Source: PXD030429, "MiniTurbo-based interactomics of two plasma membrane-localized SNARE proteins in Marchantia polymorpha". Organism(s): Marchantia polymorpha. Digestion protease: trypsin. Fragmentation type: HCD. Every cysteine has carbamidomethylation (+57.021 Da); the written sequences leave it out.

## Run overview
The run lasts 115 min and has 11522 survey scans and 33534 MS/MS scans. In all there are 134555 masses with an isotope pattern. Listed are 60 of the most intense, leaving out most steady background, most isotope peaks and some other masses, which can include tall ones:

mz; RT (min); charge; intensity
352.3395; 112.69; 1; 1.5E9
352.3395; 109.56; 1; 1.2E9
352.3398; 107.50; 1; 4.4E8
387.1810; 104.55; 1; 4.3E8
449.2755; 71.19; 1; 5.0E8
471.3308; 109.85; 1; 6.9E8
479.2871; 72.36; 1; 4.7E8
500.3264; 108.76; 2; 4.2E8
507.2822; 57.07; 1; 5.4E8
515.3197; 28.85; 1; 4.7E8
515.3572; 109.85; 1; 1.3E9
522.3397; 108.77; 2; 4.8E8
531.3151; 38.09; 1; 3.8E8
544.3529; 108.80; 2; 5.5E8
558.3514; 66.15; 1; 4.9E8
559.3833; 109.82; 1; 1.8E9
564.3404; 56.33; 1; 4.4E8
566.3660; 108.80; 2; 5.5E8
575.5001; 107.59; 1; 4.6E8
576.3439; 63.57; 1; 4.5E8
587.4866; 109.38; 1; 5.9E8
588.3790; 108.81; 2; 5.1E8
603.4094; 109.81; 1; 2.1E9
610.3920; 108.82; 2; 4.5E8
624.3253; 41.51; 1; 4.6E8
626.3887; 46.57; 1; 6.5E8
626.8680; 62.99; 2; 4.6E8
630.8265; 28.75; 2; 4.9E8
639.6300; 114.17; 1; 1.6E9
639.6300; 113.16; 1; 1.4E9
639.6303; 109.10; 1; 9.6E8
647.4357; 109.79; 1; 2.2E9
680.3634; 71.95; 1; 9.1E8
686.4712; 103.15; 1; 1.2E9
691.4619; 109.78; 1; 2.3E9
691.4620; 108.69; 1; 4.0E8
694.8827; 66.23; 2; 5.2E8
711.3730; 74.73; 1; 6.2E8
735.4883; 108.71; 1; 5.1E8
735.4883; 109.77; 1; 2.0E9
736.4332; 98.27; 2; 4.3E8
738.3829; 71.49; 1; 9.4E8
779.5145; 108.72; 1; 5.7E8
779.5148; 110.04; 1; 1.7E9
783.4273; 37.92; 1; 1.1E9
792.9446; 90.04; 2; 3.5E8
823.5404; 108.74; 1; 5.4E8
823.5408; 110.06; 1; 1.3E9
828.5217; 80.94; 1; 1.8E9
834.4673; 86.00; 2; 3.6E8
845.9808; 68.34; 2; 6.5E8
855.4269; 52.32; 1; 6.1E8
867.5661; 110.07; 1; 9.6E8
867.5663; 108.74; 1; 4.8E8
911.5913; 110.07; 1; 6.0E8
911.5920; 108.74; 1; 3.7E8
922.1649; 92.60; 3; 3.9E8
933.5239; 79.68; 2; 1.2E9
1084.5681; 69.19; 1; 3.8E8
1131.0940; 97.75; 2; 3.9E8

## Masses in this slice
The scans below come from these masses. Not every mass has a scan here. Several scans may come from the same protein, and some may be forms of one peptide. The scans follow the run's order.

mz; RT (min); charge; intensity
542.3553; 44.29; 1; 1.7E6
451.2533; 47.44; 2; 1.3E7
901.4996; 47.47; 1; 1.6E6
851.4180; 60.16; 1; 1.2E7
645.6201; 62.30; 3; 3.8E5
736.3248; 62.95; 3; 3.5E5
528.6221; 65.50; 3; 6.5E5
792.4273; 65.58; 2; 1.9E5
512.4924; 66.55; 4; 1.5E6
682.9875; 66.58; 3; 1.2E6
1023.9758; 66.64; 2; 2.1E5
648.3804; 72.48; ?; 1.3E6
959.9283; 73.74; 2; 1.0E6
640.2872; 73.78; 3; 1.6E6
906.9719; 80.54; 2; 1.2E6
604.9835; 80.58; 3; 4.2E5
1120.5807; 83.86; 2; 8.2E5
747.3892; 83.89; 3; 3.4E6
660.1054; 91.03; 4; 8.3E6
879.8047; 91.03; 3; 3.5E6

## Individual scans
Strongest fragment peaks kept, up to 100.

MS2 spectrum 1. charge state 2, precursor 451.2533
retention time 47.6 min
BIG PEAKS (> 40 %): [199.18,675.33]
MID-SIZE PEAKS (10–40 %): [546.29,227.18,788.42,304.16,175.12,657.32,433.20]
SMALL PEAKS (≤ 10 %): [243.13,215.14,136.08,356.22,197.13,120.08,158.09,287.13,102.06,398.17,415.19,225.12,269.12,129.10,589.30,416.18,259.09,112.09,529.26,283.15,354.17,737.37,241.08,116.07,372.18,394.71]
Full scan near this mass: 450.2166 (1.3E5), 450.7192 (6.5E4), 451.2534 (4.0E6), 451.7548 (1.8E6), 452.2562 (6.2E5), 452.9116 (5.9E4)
Proposed peptide: LLELEER
Conf.: 99%
Other possibilities: -
Fragment ions: 102.06: imm E | 112.09: imm R-NH3 | 158.09: y1-NH3 | 175.12: y1 | 199.18: a2 | 215.14: internal-LE-CO | 225.12: internal-LE-H2O | 227.18: b2 | 241.08: internal-EE-H2O | 243.13: internal-LE | 259.09: internal-EE | 287.13: y2-NH3 | 304.16: y2 | 354.17: internal-ELE-H2O | 356.22: b3 | 372.18: internal-ELE | 394.71: y6++ | 415.19: y3-H2O | 416.18: y3-NH3 | 433.20: y3 | 529.26: y4-NH3 | 546.29: y4 | 657.32: y5-H2O | 675.33: y5 | 788.42: y6

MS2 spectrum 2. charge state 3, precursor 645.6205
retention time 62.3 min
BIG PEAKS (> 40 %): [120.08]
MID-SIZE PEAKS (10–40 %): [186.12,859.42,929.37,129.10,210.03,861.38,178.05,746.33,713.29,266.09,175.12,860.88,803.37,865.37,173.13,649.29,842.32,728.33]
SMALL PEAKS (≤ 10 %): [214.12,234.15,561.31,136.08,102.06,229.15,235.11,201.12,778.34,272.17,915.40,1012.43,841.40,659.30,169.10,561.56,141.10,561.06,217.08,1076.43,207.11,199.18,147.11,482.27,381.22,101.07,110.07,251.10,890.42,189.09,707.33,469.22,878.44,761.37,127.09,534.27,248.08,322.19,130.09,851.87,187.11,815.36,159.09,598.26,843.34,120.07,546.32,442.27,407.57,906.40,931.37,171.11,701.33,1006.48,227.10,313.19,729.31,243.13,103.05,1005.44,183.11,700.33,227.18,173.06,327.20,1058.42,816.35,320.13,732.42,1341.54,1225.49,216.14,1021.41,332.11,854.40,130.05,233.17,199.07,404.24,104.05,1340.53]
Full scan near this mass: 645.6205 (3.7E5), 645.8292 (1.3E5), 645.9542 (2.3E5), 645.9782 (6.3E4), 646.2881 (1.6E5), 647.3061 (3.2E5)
Proposed peptide: KQEADSSLFSEDEM[Oxidation]FR
Conf.: 99%
Other possibilities: -
Fragment ions: 101.07: imm Q | 102.06: imm E | 104.05: imm M | 120.08: imm F | 175.12: y1 | 322.19: y2 | 332.11: internal-SED | 469.22: y3 | 534.27: y4-CH4SO | 598.26: y4 | 649.29: y5-CH4SO | 659.30: b6 | 713.29: y5 | 728.33: b7-H2O | 729.31: b7-NH3 | 746.33: b7 | 778.34: y6-CH4SO | 841.40: b8-H2O | 842.32: y6 | 859.42: b8 | 865.37: y7-CH4SO | 929.37: y7 | 1006.48: b9 | 1012.43: y8-CH4SO | 1058.42: y8-H2O | 1076.43: y8

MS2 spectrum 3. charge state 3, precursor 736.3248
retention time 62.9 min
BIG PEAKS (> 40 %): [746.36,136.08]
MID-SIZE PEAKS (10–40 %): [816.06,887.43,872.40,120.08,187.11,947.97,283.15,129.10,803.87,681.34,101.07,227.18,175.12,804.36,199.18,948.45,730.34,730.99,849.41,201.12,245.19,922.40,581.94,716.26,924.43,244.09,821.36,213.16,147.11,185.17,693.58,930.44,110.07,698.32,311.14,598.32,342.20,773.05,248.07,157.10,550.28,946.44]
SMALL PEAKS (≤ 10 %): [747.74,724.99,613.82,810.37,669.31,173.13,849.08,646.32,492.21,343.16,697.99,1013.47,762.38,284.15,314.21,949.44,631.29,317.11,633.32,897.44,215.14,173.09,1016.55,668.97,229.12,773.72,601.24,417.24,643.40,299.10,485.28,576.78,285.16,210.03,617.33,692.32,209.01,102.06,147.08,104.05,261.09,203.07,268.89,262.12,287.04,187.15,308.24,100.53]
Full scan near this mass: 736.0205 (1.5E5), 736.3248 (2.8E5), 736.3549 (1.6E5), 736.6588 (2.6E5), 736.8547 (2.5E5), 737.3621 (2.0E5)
Proposed peptide: DSNFHDPERESFEAELER
Conf.: 99%
Other possibilities: -
Fragment ions: 102.06: imm E | 110.07: imm H | 120.08: imm F | 175.12: y1 | 203.07: b2 | 299.10: b3-H2O | 317.11: b3 | 417.24: y3 | 601.24: b5 | 617.33: y5 | 633.32: y10++ | 668.97: y16+++ | 669.31: y16+++ 13C | 697.99: y17+++ | 698.32: y17+++ 13C | 716.26: b6 | 746.36: y6 | 803.87: y13++ | 872.40: y14++

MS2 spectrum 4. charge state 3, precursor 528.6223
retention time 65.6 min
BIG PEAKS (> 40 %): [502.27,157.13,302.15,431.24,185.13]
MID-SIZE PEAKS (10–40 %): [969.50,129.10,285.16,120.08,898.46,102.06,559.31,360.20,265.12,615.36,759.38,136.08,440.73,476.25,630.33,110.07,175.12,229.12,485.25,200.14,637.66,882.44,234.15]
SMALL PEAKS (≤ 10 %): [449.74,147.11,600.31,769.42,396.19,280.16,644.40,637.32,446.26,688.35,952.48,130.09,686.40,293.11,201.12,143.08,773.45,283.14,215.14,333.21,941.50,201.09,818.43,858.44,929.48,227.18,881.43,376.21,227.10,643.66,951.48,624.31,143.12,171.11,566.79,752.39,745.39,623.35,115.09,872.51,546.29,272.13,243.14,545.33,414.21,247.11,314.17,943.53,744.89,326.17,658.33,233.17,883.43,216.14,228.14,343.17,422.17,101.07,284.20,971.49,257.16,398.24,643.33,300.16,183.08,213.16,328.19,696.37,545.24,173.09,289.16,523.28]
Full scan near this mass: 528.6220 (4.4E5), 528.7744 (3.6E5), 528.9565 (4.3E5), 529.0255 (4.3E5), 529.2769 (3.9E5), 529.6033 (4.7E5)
Proposed peptide: QLRLEEEAIAAANR
Conf.: 99%
Other possibilities: -
Fragment ions: 101.07: a1 | 102.06: imm E | 175.12: y1 | 272.13: y2-NH3 | 289.16: y2 | 343.17: y3-NH3 | 360.20: y3 | 376.21: b6-H2O++ | 414.21: y4-NH3 | 431.24: y4 | 440.73: b7-H2O++ | 449.74: b7++ | 476.25: b8-H2O++ | 485.25: b8++ | 502.27: y5 | 615.36: y6 | 623.35: b5-NH3 | 686.40: y7 | 696.37: b13-H2O++ | 752.39: b6-NH3 | 769.42: b6 | 881.43: b7-NH3 | 898.46: b7 | 941.50: a8 | 951.48: b8-H2O | 952.48: b8-NH3 | 969.50: b8
Apparently also in the isolation window: AIEYFLKDHLGEHPEVSK, charge 4, m/z 528.77; its peaks: 147.11: y1 | 185.13: b2 | 234.15: y2 | 314.17: b3 | 333.21: y3 | 559.31: y5 | 624.31: b5 | 882.44: y8

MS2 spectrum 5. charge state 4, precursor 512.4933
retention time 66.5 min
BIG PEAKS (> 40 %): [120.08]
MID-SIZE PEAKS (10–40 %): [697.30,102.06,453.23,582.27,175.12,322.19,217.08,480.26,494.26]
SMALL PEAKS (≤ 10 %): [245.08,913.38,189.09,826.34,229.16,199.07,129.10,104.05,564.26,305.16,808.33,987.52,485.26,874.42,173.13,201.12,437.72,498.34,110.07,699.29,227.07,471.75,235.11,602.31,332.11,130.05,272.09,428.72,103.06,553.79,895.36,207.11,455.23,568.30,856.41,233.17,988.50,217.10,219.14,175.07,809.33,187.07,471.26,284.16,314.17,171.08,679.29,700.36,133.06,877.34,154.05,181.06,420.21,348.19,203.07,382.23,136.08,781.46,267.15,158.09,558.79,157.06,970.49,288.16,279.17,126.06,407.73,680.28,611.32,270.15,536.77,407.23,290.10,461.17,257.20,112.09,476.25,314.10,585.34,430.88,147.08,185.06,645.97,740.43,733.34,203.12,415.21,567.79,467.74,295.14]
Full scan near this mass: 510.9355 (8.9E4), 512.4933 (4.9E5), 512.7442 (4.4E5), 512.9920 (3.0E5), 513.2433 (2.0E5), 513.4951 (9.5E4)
Proposed peptide: KKQEADSSLFSEDEMFR
Conf.: 99%
Other possibilities: -
Fragment ions: 102.06: imm E | 104.05: imm M | 112.09: imm R-NH3 | 120.08: imm F | 129.10: b2++ | 147.08: internal-SS-CO | 157.06: internal-SS-H2O | 158.09: y1-NH3 | 173.13: internal-SL-CO | 175.07: internal-SS | 175.12: y1 | 185.06: internal-DS-H2O | 187.07: internal-AD | 189.09: internal-SE-CO | 199.07: internal-SE-H2O | 201.12: internal-SL | 203.07: internal-DS | 207.11: internal-FS-CO | 217.08: internal-SE | 217.10: internal-FS-H2O | 227.07: internal-ED-H2O | 235.11: internal-FS | 245.08: internal-ED | 257.20: b2 | 270.15: internal-SSL-H2O | 272.09: internal-DSS-H2O | 284.16: b5-H2O++ | 288.16: internal-SSL | 290.10: internal-DSS | 305.16: y2-NH3 | 314.10: internal-SED-H2O | 322.19: y2 | 332.11: internal-SED | 348.19: internal-SLF | 428.72: b8-H2O++ | 437.72: b8++ | 453.23: y3 | 485.26: b9-H2O++ | 494.26: b9++ | 558.79: b10-H2O++ | 564.26: y4-H2O | 567.79: b10++ | 582.27: y4 | 585.34: b5 | 602.31: b11-H2O++ | 611.32: b11++ | 679.29: y5-H2O | 680.28: y5-NH3 | 697.30: y5 | 700.36: b6 | 733.34: b13++ | 808.33: y6-H2O | 809.33: y6-NH3 | 826.34: y6 | 856.41: b8-H2O | 874.42: b8 | 895.36: y7-H2O | 913.38: y7 | 970.49: b9-NH3 | 987.52: b9

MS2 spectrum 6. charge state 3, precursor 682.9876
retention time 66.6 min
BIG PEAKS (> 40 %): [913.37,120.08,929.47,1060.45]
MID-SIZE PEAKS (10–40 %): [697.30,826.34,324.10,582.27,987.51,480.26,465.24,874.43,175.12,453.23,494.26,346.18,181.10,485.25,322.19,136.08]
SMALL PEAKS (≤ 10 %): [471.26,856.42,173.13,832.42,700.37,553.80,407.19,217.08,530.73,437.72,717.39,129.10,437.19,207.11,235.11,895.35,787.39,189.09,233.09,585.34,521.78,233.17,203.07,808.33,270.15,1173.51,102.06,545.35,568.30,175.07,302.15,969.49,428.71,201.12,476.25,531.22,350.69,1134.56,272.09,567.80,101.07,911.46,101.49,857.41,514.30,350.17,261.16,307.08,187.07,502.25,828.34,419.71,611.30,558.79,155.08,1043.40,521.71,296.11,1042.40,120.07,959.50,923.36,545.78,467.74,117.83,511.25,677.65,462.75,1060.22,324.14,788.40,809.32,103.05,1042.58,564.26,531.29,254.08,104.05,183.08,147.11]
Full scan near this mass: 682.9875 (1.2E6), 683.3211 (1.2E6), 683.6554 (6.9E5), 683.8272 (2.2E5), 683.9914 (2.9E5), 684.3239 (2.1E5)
The same neutral mass as scan 5, in a different charge state and at about the same time. Shared peaks include that scan's b11++, y1, y2, y3, y4, y5, y6 and y7.
Proposed peptide: KKQEADSSLFSEDEMFR
Conf.: 99%
Other possibilities: -
Fragment ions: 101.07: imm Q | 102.06: imm E | 104.05: imm M | 120.08: imm F | 129.10: b2++ | 173.13: internal-SL-CO | 175.07: internal-SS | 175.12: y1 | 187.07: internal-AD | 189.09: internal-SE-CO | 201.12: internal-SL | 203.07: internal-DS | 207.11: internal-FS-CO | 217.08: internal-SE | 233.17: internal-LF-CO | 235.11: internal-FS | 261.16: internal-LF | 322.19: y2 | 350.69: b6++ | 428.71: b8-H2O++ | 437.72: b8++ | 453.23: y3 | 485.25: b9-H2O++ | 494.26: b9++ | 514.30: b4 | 521.71: y8-H2O++ | 530.73: y8++ | 558.79: b10-H2O++ | 564.26: y4-H2O | 567.80: b10++ | 568.30: b10++ 13C | 582.27: y4 | 585.34: b5 | 611.30: b11++ | 697.30: y5 | 700.37: b6 | 787.39: b7 | 808.33: y6-H2O | 809.32: y6-NH3 | 826.34: y6 | 856.42: b8-H2O | 857.41: b8-NH3 | 874.43: b8 | 895.35: y7-H2O | 913.37: y7 | 969.49: b9-H2O | 987.51: b9 | 1060.45: y8

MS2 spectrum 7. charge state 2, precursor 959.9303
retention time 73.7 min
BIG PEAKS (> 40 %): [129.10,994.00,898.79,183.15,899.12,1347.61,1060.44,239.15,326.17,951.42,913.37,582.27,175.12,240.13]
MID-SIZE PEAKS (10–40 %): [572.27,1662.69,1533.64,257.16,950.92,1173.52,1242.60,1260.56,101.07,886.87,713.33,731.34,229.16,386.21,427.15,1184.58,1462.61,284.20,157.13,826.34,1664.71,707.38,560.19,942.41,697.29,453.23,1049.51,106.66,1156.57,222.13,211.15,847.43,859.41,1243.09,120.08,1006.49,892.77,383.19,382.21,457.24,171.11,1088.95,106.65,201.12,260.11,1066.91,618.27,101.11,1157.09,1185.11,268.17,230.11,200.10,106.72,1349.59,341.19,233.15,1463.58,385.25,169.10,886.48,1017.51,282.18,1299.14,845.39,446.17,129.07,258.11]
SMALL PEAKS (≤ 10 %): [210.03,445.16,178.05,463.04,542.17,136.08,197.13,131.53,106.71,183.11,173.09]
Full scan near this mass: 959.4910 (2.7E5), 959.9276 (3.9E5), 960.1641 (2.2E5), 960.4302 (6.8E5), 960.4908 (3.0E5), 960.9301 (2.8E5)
Compared with scan 2, the neutral mass is about 15.99 Da lighter. The peaks in common include scan 2's b8, b9 and y1. Moved by the same mass: that scan's y3 to 453.23, y4 to 582.27, y5 to 697.29, y6 to 826.34, y7 to 913.37.
Proposed peptide: KQEADSSLFSEDEMFR
Conf.: 99%
Other possibilities: -
Fragment ions: 101.07: imm Q | 101.11: a1 | 120.08: imm F | 175.12: y1 | 239.15: b2-H2O | 240.13: b2-NH3 | 257.16: b2 | 386.21: b3 | 453.23: y3 | 457.24: b4 | 572.27: b5 | 582.27: y4 | 697.29: y5 | 826.34: y6 | 859.41: b8 | 886.87: y15-H2O++ | 913.37: y7 | 950.92: precursor-H2O++ | 951.42: precursor-NH3++ | 1006.49: b9 | 1060.44: y8 | 1173.52: y9 | 1260.56: y10 | 1347.61: y11 | 1462.61: y12 | 1533.64: y13 | 1662.69: y14

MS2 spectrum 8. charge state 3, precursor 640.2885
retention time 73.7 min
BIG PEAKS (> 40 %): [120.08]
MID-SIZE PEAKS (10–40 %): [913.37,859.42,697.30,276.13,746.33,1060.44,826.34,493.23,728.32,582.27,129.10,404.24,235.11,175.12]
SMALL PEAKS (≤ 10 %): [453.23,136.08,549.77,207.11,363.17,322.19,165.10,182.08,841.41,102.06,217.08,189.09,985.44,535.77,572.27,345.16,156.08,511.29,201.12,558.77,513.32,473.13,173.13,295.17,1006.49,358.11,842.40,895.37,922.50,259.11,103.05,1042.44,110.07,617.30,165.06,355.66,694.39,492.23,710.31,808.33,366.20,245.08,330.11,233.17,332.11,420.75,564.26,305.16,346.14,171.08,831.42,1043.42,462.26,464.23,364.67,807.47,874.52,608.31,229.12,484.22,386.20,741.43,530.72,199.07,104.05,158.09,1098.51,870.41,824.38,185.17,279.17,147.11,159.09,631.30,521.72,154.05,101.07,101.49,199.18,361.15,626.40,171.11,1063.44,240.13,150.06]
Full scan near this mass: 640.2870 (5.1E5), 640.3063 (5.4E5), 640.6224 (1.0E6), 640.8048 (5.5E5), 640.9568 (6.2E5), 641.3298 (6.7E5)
The same neutral mass as scan 7, in a different charge state and at about the same time. The peaks in common include scan 7's b9, y1, y3, y4, y5, y6, y7 and y8.
Proposed peptide: KQEADSSLFSEDEMFR
Conf.: 99%
Other possibilities: -
Fragment ions: 101.07: imm Q | 102.06: imm E | 104.05: imm M | 120.08: imm F | 158.09: y1-NH3 | 173.13: internal-SL-CO | 175.12: y1 | 189.09: internal-SE-CO | 199.07: internal-SE-H2O | 201.12: internal-SL | 207.11: internal-FS-CO | 217.08: internal-SE | 235.11: internal-FS | 240.13: b2-NH3 | 245.08: internal-ED | 305.16: y2-NH3 | 322.19: y2 | 332.11: internal-SED | 364.67: b7-H2O++ | 386.20: b3 | 453.23: y3 | 521.72: y8-H2O++ | 530.72: y8++ | 564.26: y4-H2O | 572.27: b5 | 582.27: y4 | 697.30: y5 | 728.32: b7-H2O | 746.33: b7 | 808.33: y6-H2O | 826.34: y6 | 831.42: a8 | 841.41: b8-H2O | 842.40: b8-NH3 | 859.42: b8 | 895.37: y7-H2O | 913.37: y7 | 1006.49: b9 | 1042.44: y8-H2O | 1043.42: y8-NH3 | 1060.44: y8

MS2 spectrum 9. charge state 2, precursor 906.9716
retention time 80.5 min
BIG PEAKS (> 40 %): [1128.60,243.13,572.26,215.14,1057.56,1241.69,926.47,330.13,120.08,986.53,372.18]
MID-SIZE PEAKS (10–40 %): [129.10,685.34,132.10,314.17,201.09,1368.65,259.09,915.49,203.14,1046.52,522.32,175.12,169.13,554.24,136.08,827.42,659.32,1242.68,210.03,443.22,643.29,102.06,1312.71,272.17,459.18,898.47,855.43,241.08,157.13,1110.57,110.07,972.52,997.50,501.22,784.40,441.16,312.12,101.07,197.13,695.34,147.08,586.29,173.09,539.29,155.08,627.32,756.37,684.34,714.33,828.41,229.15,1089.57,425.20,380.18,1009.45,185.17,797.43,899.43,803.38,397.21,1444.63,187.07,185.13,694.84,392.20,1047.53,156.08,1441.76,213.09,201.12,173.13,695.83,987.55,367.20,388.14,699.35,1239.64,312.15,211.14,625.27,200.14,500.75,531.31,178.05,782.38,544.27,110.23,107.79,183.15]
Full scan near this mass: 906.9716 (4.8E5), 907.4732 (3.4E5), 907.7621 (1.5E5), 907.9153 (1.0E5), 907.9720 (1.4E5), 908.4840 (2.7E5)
Proposed peptide: LEEEAIAAANRAELEAL
Conf.: 99%
Other possibilities: -
Fragment ions: 102.06: imm E | 132.10: y1 | 185.13: y2-H2O | 203.14: y2 | 215.14: a2 | 243.13: b2 | 312.12: internal-EEA-H2O | 314.17: y3-H2O | 330.13: internal-EEA | 372.18: b3 | 388.14: internal-EEE | 443.22: internal-EEAI | 501.22: b4 | 554.24: b5-H2O | 572.26: b5 | 627.32: y6-H2O | 685.34: b6 | 756.37: b7 | 827.42: b8 | 898.47: b9 | 915.49: y8 | 986.53: y9 | 1057.56: y10 | 1110.57: y11-H2O | 1128.60: y11 | 1239.64: b12 | 1241.69: y12 | 1312.71: y13 | 1441.76: y14

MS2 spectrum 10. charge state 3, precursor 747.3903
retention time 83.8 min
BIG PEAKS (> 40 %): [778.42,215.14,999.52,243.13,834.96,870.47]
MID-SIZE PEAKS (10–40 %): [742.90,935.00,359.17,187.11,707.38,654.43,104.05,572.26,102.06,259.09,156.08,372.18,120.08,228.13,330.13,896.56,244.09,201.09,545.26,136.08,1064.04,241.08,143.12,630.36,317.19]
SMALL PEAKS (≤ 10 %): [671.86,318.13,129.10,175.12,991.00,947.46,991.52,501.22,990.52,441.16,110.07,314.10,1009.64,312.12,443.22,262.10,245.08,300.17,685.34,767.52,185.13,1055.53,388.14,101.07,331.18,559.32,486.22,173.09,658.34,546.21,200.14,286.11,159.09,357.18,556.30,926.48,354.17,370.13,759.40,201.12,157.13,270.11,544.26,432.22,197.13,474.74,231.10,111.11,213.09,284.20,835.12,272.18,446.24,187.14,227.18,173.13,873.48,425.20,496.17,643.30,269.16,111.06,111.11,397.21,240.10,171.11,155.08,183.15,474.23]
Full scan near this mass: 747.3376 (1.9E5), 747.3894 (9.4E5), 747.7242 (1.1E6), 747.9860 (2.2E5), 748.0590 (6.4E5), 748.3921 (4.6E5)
Compared with scan 9, this peptide measures about 427.22 Da heavier. Recurring here: scan 9's b2, b3, b4, b5 and b6. Shifted by that mass: that scan's y1 to 559.32 (y5 here), y2 to 630.36 (y6 here).
Proposed peptide: LEEEAIAAANRAELEALEAAR
Conf.: 99%
Other possibilities: -
Fragment ions: 102.06: imm E | 157.13: internal-AI-CO | 173.09: internal-EA-CO | 175.12: y1 | 185.13: internal-AI | 201.09: internal-EA | 215.14: a2 | 231.10: internal-EE-CO | 241.08: internal-EE-H2O | 243.13: b2 | 259.09: internal-EE | 300.17: y3-NH3 | 312.12: internal-EEA-H2O | 317.19: y3 | 330.13: internal-EEA | 354.17: b3-H2O | 370.13: internal-EEE-H2O | 372.18: b3 | 388.14: internal-EEE | 443.22: internal-EEAI | 446.24: y4 | 501.22: b4 | 544.26: a5 | 559.32: y5 | 572.26: b5 | 630.36: y6 | 671.86: y12++ | 685.34: b6 | 707.38: y13++ | 742.90: y14++ | 759.40: y7 | 778.42: y15++ | 834.96: y16++ | 870.47: y17++ | 926.48: y18-NH3++ | 935.00: y18++ | 991.00: y19-NH3++ | 999.52: y19++ | 1064.04: y20++

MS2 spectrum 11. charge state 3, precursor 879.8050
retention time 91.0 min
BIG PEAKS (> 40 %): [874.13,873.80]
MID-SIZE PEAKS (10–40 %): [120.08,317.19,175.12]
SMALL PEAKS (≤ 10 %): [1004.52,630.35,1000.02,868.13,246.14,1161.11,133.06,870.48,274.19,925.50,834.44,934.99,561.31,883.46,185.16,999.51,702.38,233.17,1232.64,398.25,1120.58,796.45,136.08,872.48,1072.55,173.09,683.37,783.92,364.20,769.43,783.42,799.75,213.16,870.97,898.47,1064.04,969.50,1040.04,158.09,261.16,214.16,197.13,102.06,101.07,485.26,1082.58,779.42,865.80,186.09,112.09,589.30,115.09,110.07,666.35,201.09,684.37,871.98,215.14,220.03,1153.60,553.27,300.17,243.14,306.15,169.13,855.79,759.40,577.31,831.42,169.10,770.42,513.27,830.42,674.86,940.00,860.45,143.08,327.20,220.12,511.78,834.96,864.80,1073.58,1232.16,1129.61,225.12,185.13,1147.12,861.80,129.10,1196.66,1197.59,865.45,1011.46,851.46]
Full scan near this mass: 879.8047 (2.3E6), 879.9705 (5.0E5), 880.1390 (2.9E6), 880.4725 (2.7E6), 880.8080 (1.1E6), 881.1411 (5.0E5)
Relative to scan 10, this peptide measures about 397.24 Da heavier. The peaks in common include scan 10's y3, y6, y7, y16++, y17++, y18++, y19++ and y20++. Moved by the same mass: scan 10's b3 to 769.43 (b6 here), b4 to 898.47 (b7 here), b5 to 969.50 (b8 here), b6 to 1082.58 (b9 here).
Proposed peptide: QLRLEEEAIAAANRAELEALEAAR
Conf.: 99%
Other possibilities: -
Fragment ions: 101.07: a1 | 102.06: imm E | 112.09: imm R-NH3 | 115.09: internal-AA-CO | 143.08: internal-AA | 158.09: y1-NH3 | 173.09: internal-EA-CO | 175.12: y1 | 185.13: internal-AI | 186.09: internal-AN | 201.09: internal-EA | 214.16: a2 | 215.14: internal-LE-CO | 225.12: b2-NH3 | 243.14: internal-LE | 300.17: y3-NH3 | 317.19: y3 | 327.20: internal-AIAA | 398.25: b3 | 485.26: b8++ | 577.31: b10++ | 630.35: y6 | 759.40: y7 | 769.43: b6 | 783.42: b14++ | 783.92: b14++ 13C | 834.96: y16++ | 870.48: y17++ | 872.48: y8 | 873.80: precursor-H2O+++ | 874.13: precursor-NH3+++ | 883.46: b16++ | 898.47: b7 | 934.99: y18++ | 940.00: b17++ | 969.50: b8 | 999.51: y19++ | 1000.02: y19++ 13C | 1004.52: b18++ | 1040.04: b19++ | 1064.04: y20++ | 1072.55: y10 | 1082.58: b9 | 1120.58: y21++ | 1153.60: b10 | 1161.11: b21++ | 1232.16: b23++

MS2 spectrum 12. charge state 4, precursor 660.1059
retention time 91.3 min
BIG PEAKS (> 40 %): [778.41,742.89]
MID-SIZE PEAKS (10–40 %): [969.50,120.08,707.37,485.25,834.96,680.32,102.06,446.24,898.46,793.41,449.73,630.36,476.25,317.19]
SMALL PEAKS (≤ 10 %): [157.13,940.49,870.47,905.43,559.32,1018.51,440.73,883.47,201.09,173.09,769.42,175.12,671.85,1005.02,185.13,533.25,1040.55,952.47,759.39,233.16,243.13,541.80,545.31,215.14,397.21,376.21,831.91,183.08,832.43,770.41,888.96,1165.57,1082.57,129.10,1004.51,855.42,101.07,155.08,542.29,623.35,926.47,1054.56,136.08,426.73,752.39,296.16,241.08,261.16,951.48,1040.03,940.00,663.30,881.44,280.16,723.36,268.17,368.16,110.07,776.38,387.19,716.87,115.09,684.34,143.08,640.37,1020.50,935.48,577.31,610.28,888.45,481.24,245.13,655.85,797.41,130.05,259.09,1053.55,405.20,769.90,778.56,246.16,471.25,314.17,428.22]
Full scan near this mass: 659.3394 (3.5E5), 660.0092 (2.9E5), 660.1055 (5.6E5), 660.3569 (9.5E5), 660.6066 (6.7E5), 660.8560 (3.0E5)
Same neutral mass as scan 11, in a different charge state and at about the same time. The peaks in common include scan 11's b17++, b18++, y1, y3, y6, y7, y16++ and y17++.
Proposed peptide: QLRLEEEAIAAANRAELEALEAAR
Conf.: 99%
Other possibilities: -
Fragment ions: 101.07: a1 | 102.06: imm E | 115.09: internal-AA-CO | 143.08: internal-AA | 157.13: internal-AI-CO | 175.12: y1 | 185.13: internal-AI | 215.14: internal-LE-CO | 241.08: internal-EE-H2O | 243.13: internal-LE | 246.16: y2 | 259.09: internal-EE | 280.16: y5++ | 317.19: y3 | 376.21: b6-H2O++ | 428.22: y4-H2O | 440.73: b7-H2O++ | 446.24: y4 | 449.73: b7++ | 476.25: b8-H2O++ | 485.25: b8++ | 541.80: b9++ | 542.29: y5-NH3 | 559.32: y5 | 577.31: b10++ | 623.35: b5-NH3 | 630.36: y6 | 640.37: b5 | 655.85: precursor-NH3++++ | 671.85: y12++ | 707.37: y13++ | 742.89: y14++ | 752.39: b6-NH3 | 759.39: y7 | 769.42: b6 | 769.90: y15-NH3++ | 778.41: y15++ | 834.96: y16++ | 870.47: y17++ | 881.44: b7-NH3 | 883.47: b16++ | 898.46: b7 | 926.47: y18-NH3++ | 940.00: b17++ | 951.48: b8-H2O | 952.47: b8-NH3 | 969.50: b8 | 1004.51: b18++ | 1054.56: y10-H2O | 1082.57: b9
Apparently also in the isolation window: EAITEHIELFLFQEEK, charge 3, m/z 659.34; its peaks: 201.09: b2 | 314.17: b3 | 405.20: y3 | 533.25: y4 | 680.32: y5 | 793.41: y6

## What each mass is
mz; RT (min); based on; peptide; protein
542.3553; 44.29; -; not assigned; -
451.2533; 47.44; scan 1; LLELEER; BAT2 N-terminal domain-containing protein (A0A176VQG3)
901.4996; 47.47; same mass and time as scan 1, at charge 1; LLELEER; BAT2 N-terminal domain-containing protein (A0A176VQG3)
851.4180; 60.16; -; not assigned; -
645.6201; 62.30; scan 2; KQEADSSLFSEDEM[Oxidation]FR; BAT2 N-terminal domain-containing protein (A0A176VQG3)
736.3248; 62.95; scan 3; DSNFHDPERESFEAELER; BAT2 N-terminal domain-containing protein (A0A176VQG3)
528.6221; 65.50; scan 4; QLRLEEEAIAAANR; BAT2 N-terminal domain-containing protein (A0A176VQG3)
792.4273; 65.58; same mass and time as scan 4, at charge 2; QLRLEEEAIAAANR; BAT2 N-terminal domain-containing protein (A0A176VQG3)
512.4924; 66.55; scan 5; KKQEADSSLFSEDEMFR; BAT2 N-terminal domain-containing protein (A0A176VQG3)
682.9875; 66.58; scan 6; KKQEADSSLFSEDEMFR; BAT2 N-terminal domain-containing protein (A0A176VQG3)
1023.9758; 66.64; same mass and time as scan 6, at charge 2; KKQEADSSLFSEDEMFR; BAT2 N-terminal domain-containing protein (A0A176VQG3)
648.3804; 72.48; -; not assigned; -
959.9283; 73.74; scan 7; KQEADSSLFSEDEMFR; BAT2 N-terminal domain-containing protein (A0A176VQG3)
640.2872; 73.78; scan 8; KQEADSSLFSEDEMFR; BAT2 N-terminal domain-containing protein (A0A176VQG3)
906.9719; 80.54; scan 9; LEEEAIAAANRAELEAL; BAT2 N-terminal domain-containing protein (A0A176VQG3)
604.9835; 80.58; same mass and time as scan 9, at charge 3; LEEEAIAAANRAELEAL; BAT2 N-terminal domain-containing protein (A0A176VQG3)
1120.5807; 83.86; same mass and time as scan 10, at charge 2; LEEEAIAAANRAELEALEAAR; BAT2 N-terminal domain-containing protein (A0A176VQG3)
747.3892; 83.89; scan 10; LEEEAIAAANRAELEALEAAR; BAT2 N-terminal domain-containing protein (A0A176VQG3)
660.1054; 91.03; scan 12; QLRLEEEAIAAANRAELEALEAAR; BAT2 N-terminal domain-containing protein (A0A176VQG3)
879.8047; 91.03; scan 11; QLRLEEEAIAAANRAELEALEAAR; BAT2 N-terminal domain-containing protein (A0A176VQG3)

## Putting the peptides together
- Scans 1, 2, 3, 4, 5, 6, 7, 8, 9, 10, 11 and 12: 8 peptides of BAT2 N-terminal domain-containing protein (AXG93_4291s1000, A0A176VQG3). These scans cover residues 750-767, 808-831, 862-868 and 877-893 of its 2921 residues.